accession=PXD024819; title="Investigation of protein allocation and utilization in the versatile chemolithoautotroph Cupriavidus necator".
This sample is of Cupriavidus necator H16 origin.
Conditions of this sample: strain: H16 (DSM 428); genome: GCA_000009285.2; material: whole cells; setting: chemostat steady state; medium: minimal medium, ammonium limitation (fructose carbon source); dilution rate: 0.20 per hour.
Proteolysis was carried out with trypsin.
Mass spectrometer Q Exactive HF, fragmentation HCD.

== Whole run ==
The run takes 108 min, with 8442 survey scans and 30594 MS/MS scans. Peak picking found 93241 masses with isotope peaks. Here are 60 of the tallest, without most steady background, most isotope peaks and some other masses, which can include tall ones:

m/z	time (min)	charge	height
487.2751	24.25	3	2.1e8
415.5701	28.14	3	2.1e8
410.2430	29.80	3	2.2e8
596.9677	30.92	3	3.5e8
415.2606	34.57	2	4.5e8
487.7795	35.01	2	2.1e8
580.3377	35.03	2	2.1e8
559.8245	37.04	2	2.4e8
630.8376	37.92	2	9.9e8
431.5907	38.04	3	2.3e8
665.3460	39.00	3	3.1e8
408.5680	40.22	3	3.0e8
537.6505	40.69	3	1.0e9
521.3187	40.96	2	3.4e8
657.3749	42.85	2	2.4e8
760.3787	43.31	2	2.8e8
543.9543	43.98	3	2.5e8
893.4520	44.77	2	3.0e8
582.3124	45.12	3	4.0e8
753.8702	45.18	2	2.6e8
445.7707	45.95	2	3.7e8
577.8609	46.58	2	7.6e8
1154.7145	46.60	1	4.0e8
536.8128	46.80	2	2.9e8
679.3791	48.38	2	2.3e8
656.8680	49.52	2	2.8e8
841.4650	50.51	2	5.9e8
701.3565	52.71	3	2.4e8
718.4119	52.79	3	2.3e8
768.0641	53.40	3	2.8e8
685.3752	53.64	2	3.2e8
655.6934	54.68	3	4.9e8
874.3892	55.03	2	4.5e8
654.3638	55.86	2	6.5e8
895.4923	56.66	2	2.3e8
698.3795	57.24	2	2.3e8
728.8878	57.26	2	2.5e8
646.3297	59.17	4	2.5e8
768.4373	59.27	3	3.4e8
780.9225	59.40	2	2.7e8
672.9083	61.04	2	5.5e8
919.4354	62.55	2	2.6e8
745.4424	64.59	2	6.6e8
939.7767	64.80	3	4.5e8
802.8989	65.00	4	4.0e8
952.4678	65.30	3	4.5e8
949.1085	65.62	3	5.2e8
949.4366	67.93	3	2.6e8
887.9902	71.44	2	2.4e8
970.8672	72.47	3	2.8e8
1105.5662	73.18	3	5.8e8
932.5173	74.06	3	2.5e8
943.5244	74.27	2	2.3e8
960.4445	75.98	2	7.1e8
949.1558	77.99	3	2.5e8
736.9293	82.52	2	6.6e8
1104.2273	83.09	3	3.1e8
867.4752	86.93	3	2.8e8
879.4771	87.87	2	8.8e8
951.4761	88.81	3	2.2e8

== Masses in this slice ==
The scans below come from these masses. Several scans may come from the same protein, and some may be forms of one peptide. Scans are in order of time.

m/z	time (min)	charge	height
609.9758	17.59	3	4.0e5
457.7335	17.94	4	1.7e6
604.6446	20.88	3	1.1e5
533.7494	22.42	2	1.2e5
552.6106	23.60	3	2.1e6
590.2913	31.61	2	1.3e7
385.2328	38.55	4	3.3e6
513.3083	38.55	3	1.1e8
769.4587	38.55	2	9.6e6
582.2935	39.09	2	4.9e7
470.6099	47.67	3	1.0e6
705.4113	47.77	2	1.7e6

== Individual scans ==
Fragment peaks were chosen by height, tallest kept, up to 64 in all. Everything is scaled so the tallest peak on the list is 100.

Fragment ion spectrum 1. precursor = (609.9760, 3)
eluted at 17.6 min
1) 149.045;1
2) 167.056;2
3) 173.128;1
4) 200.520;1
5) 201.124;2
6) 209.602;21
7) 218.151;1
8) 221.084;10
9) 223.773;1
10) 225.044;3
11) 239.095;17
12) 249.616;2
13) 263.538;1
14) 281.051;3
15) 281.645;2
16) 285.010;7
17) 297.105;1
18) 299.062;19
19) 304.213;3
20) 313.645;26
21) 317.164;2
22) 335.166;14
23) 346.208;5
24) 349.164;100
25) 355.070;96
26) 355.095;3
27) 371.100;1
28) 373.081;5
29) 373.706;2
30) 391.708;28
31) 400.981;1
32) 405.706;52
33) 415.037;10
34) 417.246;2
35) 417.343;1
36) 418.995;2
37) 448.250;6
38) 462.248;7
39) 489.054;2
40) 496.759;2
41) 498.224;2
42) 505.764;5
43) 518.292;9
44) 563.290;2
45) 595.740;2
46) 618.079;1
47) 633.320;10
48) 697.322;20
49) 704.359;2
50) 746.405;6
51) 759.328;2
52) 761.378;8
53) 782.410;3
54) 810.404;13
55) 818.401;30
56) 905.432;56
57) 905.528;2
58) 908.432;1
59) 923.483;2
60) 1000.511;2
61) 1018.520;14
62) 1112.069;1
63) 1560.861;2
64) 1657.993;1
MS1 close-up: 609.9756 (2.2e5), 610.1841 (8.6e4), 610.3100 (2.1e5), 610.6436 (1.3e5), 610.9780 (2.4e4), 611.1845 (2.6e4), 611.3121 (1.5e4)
Putative IDs:
- RM[+15.9949]GHAGALISGGADTAQAK	firm, 99%
What each peak is: y2-NH3 (201.124), y2 (218.151), b4^2 (249.616), b6^2 (313.645), y6^2 (317.164), y3 (346.208), b7^2 (349.164), b8^2 (405.706), y4 (417.246), b9^2 (462.248), b10-H2O^2 (496.759), b4 (498.224), b10^2 (505.764), y5 (518.292), y6 (633.320), b7 (697.322), y7 (704.359), b8-CH4SO (746.405), y8 (761.378), a8 (782.410), b8 (810.404), y9 (818.401), y10 (905.432), b9 (923.483), y11-H2O (1000.511), y11 (1018.520)

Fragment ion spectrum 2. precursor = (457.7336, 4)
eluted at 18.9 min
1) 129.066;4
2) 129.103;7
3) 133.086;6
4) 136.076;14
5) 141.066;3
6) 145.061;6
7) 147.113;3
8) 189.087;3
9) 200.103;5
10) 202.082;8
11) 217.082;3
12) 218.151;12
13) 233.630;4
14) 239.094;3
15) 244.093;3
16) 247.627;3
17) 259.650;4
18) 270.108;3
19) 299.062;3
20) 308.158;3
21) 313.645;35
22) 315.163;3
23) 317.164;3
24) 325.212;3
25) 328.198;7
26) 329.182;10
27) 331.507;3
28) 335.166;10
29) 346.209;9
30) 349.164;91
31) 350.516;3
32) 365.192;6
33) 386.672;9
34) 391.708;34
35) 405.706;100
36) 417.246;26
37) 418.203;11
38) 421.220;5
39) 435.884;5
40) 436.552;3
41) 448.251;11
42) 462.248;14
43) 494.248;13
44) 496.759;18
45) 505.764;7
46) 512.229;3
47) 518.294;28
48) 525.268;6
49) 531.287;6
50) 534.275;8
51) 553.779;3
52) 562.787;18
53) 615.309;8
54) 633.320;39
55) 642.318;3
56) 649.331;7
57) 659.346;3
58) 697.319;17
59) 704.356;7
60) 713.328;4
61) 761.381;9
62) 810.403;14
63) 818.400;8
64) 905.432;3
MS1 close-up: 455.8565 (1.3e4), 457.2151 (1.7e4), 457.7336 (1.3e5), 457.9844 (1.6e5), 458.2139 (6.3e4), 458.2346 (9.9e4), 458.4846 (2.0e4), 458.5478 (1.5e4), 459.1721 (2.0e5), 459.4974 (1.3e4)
Same neutral mass as scan 1, in a different charge state. Shared peaks include that scan's y4, y5, y6, y6^2, y7, y8, y9 and y10.
Putative IDs:
- RM[+15.9949]GHAGALISGGADTAQAK	firm, 99%
What each peak is: internal AG (129.066), y1-H2O (129.103), internal SG (145.061), y1 (147.113), internal DT-CO (189.087), internal AQ (200.103), internal SGG (202.082), internal DT (217.082), y2 (218.151), internal GAD (244.093), y5^2 (259.650), y6-H2O^2 (308.158), b6^2 (313.645), y6^2 (317.164), y3-H2O (328.198), y3-NH3 (329.182), y3 (346.209), b7^2 (349.164), b8^2 (405.706), y4 (417.246), b9^2 (462.248), b10-H2O^2 (496.759), b10^2 (505.764), y5 (518.294), b11-H2O^2 (525.268), b11^2 (534.275), b12-H2O^2 (553.779), b12^2 (562.787), y6-H2O (615.309), y6 (633.320), b7 (697.319), y7 (704.356), y8 (761.381), b8 (810.403), y9 (818.400), y10 (905.432)

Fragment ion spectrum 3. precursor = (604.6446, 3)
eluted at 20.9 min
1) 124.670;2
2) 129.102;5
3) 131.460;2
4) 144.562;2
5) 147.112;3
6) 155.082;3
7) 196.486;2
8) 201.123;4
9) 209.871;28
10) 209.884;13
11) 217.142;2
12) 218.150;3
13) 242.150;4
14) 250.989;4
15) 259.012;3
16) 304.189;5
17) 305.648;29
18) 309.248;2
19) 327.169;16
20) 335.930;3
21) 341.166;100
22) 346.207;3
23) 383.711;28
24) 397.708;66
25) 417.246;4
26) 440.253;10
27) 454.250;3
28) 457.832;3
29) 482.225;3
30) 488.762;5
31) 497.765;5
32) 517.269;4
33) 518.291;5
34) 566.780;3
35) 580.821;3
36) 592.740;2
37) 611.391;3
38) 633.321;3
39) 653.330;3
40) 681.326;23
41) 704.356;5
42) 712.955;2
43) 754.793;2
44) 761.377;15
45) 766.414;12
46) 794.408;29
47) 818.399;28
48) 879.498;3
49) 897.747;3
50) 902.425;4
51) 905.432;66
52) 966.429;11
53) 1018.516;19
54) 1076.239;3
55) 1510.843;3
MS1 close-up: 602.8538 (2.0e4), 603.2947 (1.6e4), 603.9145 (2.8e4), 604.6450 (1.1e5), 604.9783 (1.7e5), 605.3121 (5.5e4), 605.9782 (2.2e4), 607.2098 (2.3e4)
Against scan 2, the neutral mass is about 15.99 Da lighter. Recurring here: that scan's y3, y4, y5, y6, y7, y8, y9 and y10. Moved by the same mass, divided by the ion's charge: that scan's b6^2 to 305.648, b7 to 681.326, b7^2 to 341.166, b8 to 794.408, b8^2 to 397.708.
Putative IDs:
- RMGHAGALISGGADTAQAK	firm, 99%
What each peak is: y1-H2O (129.102), y1 (147.112), y2-NH3 (201.123), y2 (218.150), internal GAL (242.150), b6^2 (305.648), b7^2 (341.166), y3 (346.207), b8^2 (397.708), y4 (417.246), b9^2 (454.250), b4 (482.225), b10-H2O^2 (488.762), b10^2 (497.765), b11-H2O^2 (517.269), y5 (518.291), y6 (633.321), a7 (653.330), b7 (681.326), y7 (704.356), y8 (761.377), a8 (766.414), b8 (794.408), y9 (818.399), y10 (905.432), y11 (1018.516)

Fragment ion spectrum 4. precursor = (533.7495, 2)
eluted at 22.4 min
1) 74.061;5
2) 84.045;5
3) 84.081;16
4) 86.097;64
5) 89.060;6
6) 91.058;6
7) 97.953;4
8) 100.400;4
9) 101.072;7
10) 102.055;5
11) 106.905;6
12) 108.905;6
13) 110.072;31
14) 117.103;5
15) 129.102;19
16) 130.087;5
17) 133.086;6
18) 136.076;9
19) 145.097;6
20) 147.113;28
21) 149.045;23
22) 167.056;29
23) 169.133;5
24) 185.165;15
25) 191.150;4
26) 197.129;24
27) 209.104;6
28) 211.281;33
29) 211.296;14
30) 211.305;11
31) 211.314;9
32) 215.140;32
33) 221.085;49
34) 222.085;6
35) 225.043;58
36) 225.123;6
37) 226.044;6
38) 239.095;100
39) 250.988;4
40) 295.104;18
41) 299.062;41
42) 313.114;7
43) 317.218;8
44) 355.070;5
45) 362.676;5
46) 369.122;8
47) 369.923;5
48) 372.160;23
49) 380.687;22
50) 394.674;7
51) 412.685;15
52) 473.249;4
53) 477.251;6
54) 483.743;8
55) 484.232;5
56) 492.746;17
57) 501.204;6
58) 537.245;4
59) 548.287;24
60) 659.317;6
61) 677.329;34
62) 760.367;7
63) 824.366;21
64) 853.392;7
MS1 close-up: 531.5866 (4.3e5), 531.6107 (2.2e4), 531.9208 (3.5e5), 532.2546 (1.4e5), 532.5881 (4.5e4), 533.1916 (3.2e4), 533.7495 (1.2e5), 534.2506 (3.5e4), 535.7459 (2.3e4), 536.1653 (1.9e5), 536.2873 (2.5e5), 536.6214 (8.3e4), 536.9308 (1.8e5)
Putative IDs:
- EIM[+15.9949]EAC[+57.0215]GIK	firm, 99%
What each peak is: Imm-E-H2O (84.045), Imm-K-NH3 (84.081), Imm-L/I (86.097), a1 (102.055), y1-H2O (129.102), y1-NH3 (130.087), y1 (147.113), a2 (215.140), b2-H2O (225.123), y3 (317.218), b3-H2O (372.160), y7-CH4SO^2 (380.687), y7^2 (412.685), y4 (477.251), b4-H2O (501.204), y5 (548.287), y6-H2O (659.317), y6 (677.329), y7-CH4SO (760.367), y7 (824.366)

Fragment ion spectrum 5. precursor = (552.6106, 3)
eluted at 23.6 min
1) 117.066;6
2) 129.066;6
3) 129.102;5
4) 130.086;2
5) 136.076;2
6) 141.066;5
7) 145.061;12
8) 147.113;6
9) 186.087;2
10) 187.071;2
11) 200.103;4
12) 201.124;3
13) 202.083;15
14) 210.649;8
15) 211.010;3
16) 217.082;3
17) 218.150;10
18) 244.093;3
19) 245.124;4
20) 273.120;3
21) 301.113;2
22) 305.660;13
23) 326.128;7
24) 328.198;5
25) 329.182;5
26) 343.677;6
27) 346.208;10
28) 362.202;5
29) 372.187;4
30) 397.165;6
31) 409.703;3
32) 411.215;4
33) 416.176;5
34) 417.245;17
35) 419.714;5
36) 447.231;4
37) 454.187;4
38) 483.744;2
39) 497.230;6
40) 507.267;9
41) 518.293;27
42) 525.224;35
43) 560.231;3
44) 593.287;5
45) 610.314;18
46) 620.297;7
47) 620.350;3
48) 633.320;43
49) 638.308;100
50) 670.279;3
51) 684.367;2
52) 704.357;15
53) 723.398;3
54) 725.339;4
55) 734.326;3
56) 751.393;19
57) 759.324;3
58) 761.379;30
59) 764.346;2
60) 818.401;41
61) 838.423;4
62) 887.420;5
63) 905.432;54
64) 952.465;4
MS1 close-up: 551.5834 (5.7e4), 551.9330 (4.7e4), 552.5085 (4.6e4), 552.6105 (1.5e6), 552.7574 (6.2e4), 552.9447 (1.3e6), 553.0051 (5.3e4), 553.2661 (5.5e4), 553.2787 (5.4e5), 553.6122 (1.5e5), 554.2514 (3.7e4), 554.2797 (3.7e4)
Against scan 3, the neutral mass is about 156.10 Da lighter. Shared peaks include scan 3's y3, y4, y5, y6, y7, y8, y9 and y10. Moved by the same mass, divided by the ion's charge: scan 3's b4 to 326.128 (b3 here), b7 to 525.224 (b6 here), b8 to 638.308 (b7 here), b10^2 to 419.714 (b9^2 here).
Putative IDs:
- MGHAGALISGGADTAQAK	firm, 99%
What each peak is: internal SG-CO (117.066), internal AG (129.066), y1-H2O (129.102), y1-NH3 (130.086), internal SG (145.061), y1 (147.113), internal GGA (186.087), internal AD (187.071), internal AQ (200.103), y2-NH3 (201.124), internal SGG (202.083), internal DT (217.082), y2 (218.150), internal GAD (244.093), internal SGGA (273.120), internal GGAD (301.113), b3 (326.128), y3-H2O (328.198), y3-NH3 (329.182), y7-H2O^2 (343.677), y3 (346.208), y8-H2O^2 (372.187), b4 (397.165), y9^2 (409.703), internal DTAQ (416.176), y4 (417.245), b9^2 (419.714), b5 (454.187), a6 (497.230), y5 (518.293), b6 (525.224), a7 (610.314), b14^2 (620.297), y6 (633.320), b7 (638.308), y7 (704.357), a8 (723.398), b8 (751.393), y8 (761.379), y9 (818.401), b9 (838.423), y10-H2O (887.420), y10 (905.432), b11 (952.465)

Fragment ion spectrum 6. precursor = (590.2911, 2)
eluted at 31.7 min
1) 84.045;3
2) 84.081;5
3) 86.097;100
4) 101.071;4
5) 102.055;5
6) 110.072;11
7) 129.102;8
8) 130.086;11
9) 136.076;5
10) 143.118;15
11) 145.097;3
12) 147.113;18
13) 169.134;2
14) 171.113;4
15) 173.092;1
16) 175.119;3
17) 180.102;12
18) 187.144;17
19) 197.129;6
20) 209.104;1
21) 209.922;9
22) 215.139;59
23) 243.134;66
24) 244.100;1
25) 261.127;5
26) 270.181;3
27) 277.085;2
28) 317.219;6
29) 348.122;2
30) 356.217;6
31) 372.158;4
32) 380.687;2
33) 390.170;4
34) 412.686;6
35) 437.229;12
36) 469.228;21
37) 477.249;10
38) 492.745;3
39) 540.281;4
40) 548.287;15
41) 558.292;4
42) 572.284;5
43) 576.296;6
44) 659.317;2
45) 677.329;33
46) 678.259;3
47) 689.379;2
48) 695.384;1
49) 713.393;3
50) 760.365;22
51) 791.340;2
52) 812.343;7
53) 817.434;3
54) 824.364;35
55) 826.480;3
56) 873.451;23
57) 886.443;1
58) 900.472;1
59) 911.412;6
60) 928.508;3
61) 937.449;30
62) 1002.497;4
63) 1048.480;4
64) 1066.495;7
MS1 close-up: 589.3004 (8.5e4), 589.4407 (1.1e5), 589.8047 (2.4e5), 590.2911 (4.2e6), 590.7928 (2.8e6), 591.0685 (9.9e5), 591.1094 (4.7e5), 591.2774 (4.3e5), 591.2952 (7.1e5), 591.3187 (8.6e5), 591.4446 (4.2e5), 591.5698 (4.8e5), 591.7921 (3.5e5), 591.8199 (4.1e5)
Relative to scan 4, this peptide measures about 113.08 Da heavier. Recurring here: that scan's y1, y3, y4, y5, y6, y7 and y7^2.
Putative IDs:
- LEIM[+15.9949]EAC[+57.0215]GIK	firm, 99%
What each peak is: Imm-E-H2O (84.045), Imm-K-NH3 (84.081), Imm-L/I (86.097), Imm-E (102.055), y1-H2O (129.102), y1-NH3 (130.086), internal GI-CO (143.118), y1 (147.113), internal GI (171.113), a2 (215.139), b2 (243.134), internal IM[+15.9949] (261.127), internal M[+15.9949]E (277.085), y3 (317.219), internal M[+15.9949]EA (348.122), b3 (356.217), internal EIM[+15.9949]-H2O (372.158), y7-CH4SO^2 (380.687), internal EIM[+15.9949] (390.170), y7^2 (412.686), y8-CH4SO^2 (437.229), y8^2 (469.228), y4 (477.249), y5 (548.287), precursor-CH4SO^2 (558.292), y6-H2O (659.317), y6 (677.329), y7-CH4SO (760.365), y7 (824.364), y8-CH4SO (873.451), y8 (937.449), y9-CH4SO (1002.497), y9-H2O (1048.480), y9 (1066.495)

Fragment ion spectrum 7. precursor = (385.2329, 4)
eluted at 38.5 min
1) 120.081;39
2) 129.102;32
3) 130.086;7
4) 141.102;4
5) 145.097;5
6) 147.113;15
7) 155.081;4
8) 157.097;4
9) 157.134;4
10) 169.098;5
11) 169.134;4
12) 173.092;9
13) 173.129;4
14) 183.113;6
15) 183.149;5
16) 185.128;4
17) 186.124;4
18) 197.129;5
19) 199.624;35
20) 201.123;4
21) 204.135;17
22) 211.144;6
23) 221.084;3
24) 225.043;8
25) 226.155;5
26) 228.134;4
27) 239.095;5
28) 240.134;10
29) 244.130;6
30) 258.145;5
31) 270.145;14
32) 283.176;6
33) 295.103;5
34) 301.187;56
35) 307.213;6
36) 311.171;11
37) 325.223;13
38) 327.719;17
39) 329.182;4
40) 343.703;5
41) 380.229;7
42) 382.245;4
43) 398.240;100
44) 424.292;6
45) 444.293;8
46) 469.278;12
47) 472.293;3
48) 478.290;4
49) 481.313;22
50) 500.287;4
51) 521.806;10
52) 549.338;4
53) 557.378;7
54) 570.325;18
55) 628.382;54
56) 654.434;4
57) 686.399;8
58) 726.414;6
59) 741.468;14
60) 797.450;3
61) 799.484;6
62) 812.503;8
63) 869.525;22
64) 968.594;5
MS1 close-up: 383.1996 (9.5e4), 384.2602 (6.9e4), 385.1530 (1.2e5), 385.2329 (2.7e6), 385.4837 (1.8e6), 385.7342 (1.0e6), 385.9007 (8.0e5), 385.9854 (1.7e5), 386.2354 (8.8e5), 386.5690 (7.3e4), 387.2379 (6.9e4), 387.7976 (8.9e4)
Putative IDs:
- KPVVGFIAGVTAPPGK	firm, 99%
What each peak is: Imm-F (120.081), y1-H2O (129.102), y1-NH3 (130.086), internal AP-CO (141.102), internal TA-CO (145.097), y1 (147.113), internal PG (155.081), internal VG (157.097), internal IA-CO (157.134), internal AP (169.098), internal PV-CO (169.134), internal TA (173.092), internal IA (185.128), y2-H2O (186.124), internal PV (197.129), y4^2 (199.624), y2 (204.135), b2 (226.155), internal AGV (228.134), internal TAP (270.145), y3-H2O (283.176), y3 (301.187), b3-H2O (307.213), b3 (325.223), internal AGVT (329.182), y4-H2O (380.229), y4 (398.240), b4 (424.292), y5 (469.278), b5 (481.313), internal PVVGF (500.287), y6 (570.325), b6 (628.382), y8 (726.414), b7 (741.468), y9 (797.450), b8 (812.503), b9 (869.525), b10 (968.594)
Further peaks fit a co-eluting peptide: ISGVIHFAALK, charge 3, m/z 385.90; its peaks: b2 (201.123), b3 (258.145), y5 (549.338), y6 (686.399), y7 (799.484)

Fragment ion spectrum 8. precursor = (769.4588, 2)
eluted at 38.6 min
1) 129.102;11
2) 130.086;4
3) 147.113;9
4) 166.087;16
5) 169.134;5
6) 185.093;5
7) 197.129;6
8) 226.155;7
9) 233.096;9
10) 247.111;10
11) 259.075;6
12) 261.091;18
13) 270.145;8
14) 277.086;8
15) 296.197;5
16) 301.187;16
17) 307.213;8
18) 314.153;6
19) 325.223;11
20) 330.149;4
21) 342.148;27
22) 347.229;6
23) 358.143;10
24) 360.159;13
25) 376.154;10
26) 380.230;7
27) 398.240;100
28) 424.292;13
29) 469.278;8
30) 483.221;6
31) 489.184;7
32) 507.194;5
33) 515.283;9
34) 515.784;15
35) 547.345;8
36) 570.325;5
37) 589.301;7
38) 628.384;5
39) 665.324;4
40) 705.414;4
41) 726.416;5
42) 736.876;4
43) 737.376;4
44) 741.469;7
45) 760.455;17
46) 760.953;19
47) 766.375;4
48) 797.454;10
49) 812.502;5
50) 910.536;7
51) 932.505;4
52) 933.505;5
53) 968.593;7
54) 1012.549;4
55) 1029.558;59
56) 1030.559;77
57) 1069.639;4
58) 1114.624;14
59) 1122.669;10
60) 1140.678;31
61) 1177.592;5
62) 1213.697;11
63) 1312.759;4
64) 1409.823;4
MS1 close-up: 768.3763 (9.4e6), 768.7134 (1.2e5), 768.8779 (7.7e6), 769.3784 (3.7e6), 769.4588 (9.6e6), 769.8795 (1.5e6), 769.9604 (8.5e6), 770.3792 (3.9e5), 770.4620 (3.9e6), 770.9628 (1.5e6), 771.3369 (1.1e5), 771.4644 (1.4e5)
The same neutral mass as scan 7, at another charge and at about the same time. The peaks in common include scan 7's b10, y1, y3, y4, y5, y6, y8 and y9.
Putative IDs:
- KPVVGFIAGVTAPPGK	firm, 99%
What each peak is: y1-H2O (129.102), y1-NH3 (130.086), y1 (147.113), internal PV-CO (169.134), internal PV (197.129), b2 (226.155), internal TAP (270.145), internal PVV (296.197), y3 (301.187), b3-H2O (307.213), b3 (325.223), y4-H2O (380.230), y4 (398.240), b4 (424.292), y5 (469.278), y6 (570.325), b6 (628.384), y15^2 (705.414), y8 (726.416), b7 (741.469), precursor-H2O^2 (760.455), precursor-NH3^2 (760.953), y9 (797.454), b8 (812.502), y10 (910.536), b10 (968.593), b11 (1069.639), y12 (1114.624), b12-H2O (1122.669), b12 (1140.678), y13 (1213.697), y14 (1312.759), y15 (1409.823)
Further peaks fit a co-eluting peptide: EM[+15.9949]VMPGDNVSITVK, charge 2, m/z 768.38; its peaks: b2 (277.086), y3 (347.229), b3 (376.154), b4 (507.194), y5 (547.345), y9 (932.505), y10 (1029.558)

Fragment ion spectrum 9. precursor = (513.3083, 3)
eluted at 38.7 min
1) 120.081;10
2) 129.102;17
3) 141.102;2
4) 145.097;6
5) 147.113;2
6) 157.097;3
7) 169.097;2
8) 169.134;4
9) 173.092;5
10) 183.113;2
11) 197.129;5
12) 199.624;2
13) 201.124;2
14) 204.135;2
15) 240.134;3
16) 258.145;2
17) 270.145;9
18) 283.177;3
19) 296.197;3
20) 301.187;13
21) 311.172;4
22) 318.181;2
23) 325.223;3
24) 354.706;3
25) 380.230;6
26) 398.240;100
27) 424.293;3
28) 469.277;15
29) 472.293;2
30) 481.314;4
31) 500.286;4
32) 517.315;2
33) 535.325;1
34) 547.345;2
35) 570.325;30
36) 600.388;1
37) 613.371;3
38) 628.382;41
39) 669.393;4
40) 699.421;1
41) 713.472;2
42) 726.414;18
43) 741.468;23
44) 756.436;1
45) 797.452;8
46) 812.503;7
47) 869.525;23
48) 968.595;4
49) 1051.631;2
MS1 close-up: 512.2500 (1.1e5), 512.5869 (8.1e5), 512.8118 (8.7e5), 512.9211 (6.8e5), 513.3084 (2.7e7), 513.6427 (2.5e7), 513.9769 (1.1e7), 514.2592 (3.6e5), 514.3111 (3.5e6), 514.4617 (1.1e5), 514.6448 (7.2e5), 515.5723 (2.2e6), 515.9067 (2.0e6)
Same neutral mass as scan 8, in a different charge state and at about the same time. Shared peaks include that scan's b10, y1, y3, y4, y5, y6, y8 and y9.
Putative IDs:
- KPVVGFIAGVTAPPGK	firm, 99%
What each peak is: Imm-F (120.081), y1-H2O (129.102), internal AP-CO (141.102), internal TA-CO (145.097), y1 (147.113), internal VG (157.097), internal AP (169.097), internal PV-CO (169.134), internal TA (173.092), internal VT-H2O (183.113), internal PV (197.129), y4^2 (199.624), internal VT (201.124), y2 (204.135), internal GVT-H2O (240.134), internal GVT (258.145), internal TAP (270.145), y3-H2O (283.177), internal PVV (296.197), y3 (301.187), internal GFI (318.181), b3 (325.223), y8-H2O^2 (354.706), y4-H2O (380.230), y4 (398.240), b4 (424.293), y5 (469.277), b5 (481.314), internal PVVGF (500.286), b11^2 (535.325), y6 (570.325), a6 (600.388), internal PVVGFI (613.371), b6 (628.382), y7 (669.393), a7 (713.472), y8 (726.414), b7 (741.468), y9 (797.452), b8 (812.503), b9 (869.525), b10 (968.595), b11-H2O (1051.631)

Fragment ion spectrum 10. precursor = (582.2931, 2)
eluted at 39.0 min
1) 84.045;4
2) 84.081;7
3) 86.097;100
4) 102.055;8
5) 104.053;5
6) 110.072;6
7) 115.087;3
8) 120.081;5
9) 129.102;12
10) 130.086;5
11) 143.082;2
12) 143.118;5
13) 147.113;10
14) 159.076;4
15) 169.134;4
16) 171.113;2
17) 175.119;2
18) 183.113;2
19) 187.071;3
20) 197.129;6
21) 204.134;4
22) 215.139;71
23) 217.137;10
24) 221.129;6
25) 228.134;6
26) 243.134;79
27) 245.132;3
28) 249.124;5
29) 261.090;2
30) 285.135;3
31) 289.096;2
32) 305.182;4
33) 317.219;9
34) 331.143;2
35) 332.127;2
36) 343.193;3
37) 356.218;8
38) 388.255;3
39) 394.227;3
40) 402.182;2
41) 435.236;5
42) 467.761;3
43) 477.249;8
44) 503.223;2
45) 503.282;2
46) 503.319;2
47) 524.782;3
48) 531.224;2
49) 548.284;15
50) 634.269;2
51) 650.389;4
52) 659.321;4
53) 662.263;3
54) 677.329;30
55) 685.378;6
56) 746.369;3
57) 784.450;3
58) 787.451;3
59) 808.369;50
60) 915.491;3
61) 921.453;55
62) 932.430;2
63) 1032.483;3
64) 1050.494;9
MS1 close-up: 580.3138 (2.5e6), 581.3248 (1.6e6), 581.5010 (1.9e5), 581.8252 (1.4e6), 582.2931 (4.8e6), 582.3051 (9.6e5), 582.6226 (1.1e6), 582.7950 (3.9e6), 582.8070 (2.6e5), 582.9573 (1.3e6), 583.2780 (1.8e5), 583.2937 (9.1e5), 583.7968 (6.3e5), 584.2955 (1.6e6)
Against scan 6, the neutral mass is about 16.00 Da lighter. Shared peaks include that scan's b2, b3, y1, y3, y4, y5 and y6. Moved by the same mass: that scan's y7 to 808.369, y8 to 921.453, y9 to 1050.494.
Putative IDs:
- LEIMEAC[+57.0215]GIK	firm, 99%
What each peak is: Imm-E-H2O (84.045), Imm-K-NH3 (84.081), Imm-L/I (86.097), Imm-E (102.055), Imm-M (104.053), y1-H2O (129.102), y1-NH3 (130.086), internal GI-CO (143.118), y1 (147.113), internal GI (171.113), a2 (215.139), internal IM-CO (217.137), b2 (243.134), internal IM (245.132), internal ME (261.090), internal AC[+57.0215]G (289.096), y3 (317.219), internal C[+57.0215]GI (331.143), internal MEA (332.127), b3 (356.218), internal AC[+57.0215]GI (402.182), y4 (477.249), y5 (548.284), y6-H2O (659.321), y6 (677.329), y7 (808.369), y8 (921.453), y9-H2O (1032.483), y9 (1050.494)
Further peaks fit a co-eluting peptide: INFHFVVTGK, charge 2, m/z 581.32; its peaks: y2 (204.134), b2 (228.134), y3 (305.182), y5 (503.319), y6 (650.389), y7 (787.451)

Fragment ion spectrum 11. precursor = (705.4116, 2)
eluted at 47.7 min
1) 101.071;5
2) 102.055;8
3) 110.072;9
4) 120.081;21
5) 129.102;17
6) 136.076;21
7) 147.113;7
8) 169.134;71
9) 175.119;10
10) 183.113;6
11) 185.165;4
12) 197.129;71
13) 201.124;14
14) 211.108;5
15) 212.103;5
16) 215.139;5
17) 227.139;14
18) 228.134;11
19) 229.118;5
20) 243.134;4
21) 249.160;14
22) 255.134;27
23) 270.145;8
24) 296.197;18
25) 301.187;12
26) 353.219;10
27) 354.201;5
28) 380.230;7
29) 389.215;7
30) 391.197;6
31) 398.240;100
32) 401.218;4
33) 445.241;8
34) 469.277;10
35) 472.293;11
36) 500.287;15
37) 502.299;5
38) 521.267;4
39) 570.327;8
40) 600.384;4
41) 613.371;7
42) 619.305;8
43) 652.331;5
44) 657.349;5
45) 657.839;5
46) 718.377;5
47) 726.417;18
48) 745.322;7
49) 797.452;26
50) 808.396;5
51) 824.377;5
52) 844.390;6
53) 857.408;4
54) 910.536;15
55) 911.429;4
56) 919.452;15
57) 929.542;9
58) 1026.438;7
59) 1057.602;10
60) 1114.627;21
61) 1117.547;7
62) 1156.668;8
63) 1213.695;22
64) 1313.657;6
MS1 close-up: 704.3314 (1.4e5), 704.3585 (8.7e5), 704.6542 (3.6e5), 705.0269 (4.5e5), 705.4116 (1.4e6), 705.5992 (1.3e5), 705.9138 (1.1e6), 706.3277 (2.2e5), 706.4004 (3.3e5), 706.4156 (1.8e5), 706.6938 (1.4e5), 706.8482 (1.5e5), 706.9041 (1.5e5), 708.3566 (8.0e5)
Relative to scan 7, this peptide measures about 128.09 Da lighter. Shared peaks include scan 7's y1, y3, y4, y5, y6, y8 and y9. Moved by the same mass: scan 7's b3 to 197.129 (b2 here), b4 to 296.197 (b3 here), b5 to 353.219 (b4 here), b6 to 500.287 (b5 here), b7 to 613.371 (b6 here).
Putative IDs:
- PVVGFIAGVTAPPGK	firm, 99%
What each peak is: Imm-F (120.081), y1-H2O (129.102), y1 (147.113), a2 (169.134), internal VT-H2O (183.113), b2 (197.129), internal VT (201.124), internal AGV (228.134), internal TAP (270.145), b3 (296.197), y3 (301.187), b4 (353.219), y4-H2O (380.230), internal GFIA (389.215), y4 (398.240), y5 (469.277), a5 (472.293), b5 (500.287), y6 (570.327), b6 (613.371), y8 (726.417), y9 (797.452), y10 (910.536), y11 (1057.602), y12 (1114.627), y13 (1213.695)

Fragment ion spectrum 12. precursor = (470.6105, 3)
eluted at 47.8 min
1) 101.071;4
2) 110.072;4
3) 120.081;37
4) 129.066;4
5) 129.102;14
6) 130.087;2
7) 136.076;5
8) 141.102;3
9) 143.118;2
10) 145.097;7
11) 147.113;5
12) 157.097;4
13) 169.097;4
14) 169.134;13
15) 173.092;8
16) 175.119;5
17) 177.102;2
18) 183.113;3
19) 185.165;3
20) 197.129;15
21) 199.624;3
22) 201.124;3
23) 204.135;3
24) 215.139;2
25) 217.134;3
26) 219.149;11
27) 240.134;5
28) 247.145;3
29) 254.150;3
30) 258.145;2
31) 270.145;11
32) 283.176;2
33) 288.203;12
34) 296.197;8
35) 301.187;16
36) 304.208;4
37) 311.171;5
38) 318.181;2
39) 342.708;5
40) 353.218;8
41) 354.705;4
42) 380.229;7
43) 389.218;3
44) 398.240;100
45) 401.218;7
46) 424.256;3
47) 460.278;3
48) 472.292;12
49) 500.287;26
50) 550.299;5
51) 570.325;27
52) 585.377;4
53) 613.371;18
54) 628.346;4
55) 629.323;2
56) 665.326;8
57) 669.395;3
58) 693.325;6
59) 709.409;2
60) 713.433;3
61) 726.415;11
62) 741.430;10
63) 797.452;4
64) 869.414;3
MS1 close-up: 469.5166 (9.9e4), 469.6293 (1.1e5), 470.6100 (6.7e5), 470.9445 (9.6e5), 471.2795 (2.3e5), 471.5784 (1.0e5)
Same neutral mass as scan 11, in a different charge state and at about the same time. Shared peaks include scan 11's b5, b6, y1, y3, y4, y6, y8 and y9.
Putative IDs:
- PVVGFIAGVTAPPGK	firm, 99%
What each peak is: internal AG-CO (101.071), Imm-F (120.081), internal AG (129.066), y1-H2O (129.102), y1-NH3 (130.087), internal AP-CO (141.102), internal TA-CO (145.097), y1 (147.113), internal VG (157.097), internal AP (169.097), a2 (169.134), internal TA (173.092), internal VT-H2O (183.113), b2 (197.129), y4^2 (199.624), internal VT (201.124), y2 (204.135), internal GVT-H2O (240.134), internal GVT (258.145), internal TAP (270.145), y3-H2O (283.176), b3 (296.197), y3 (301.187), internal GFI (318.181), b4 (353.218), y8-H2O^2 (354.705), y4-H2O (380.229), internal GFIA (389.218), y4 (398.240), a5 (472.292), b5 (500.287), y6 (570.325), a6 (585.377), b6 (613.371), y7 (669.395), a8 (713.433), y8 (726.415), b8 (741.430), y9 (797.452)

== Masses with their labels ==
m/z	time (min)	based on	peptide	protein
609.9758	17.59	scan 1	RM[+15.9949]GHAGALISGGADTAQAK	sucD
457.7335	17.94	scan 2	RM[+15.9949]GHAGALISGGADTAQAK	sucD
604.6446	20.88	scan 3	RMGHAGALISGGADTAQAK	sucD
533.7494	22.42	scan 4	EIM[+15.9949]EAC[+57.0215]GIK	sucD
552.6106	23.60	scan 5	MGHAGALISGGADTAQAK	sucD
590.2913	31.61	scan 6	LEIM[+15.9949]EAC[+57.0215]GIK	sucD
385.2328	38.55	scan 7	KPVVGFIAGVTAPPGK	sucD
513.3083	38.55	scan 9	KPVVGFIAGVTAPPGK	sucD
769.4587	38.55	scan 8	KPVVGFIAGVTAPPGK	sucD
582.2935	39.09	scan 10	LEIMEAC[+57.0215]GIK	sucD
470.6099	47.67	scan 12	PVVGFIAGVTAPPGK	sucD
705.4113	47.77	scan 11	PVVGFIAGVTAPPGK	sucD

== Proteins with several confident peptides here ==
- Scans 1, 2, 3, 4, 5, 6, 7, 8, 9, 10, 11 and 12: 6 peptides of Succinate--CoA ligase [ADP-forming] subunit alpha (sucD, Q0KE74). These scans cover residues 233-277 of its 293 residues.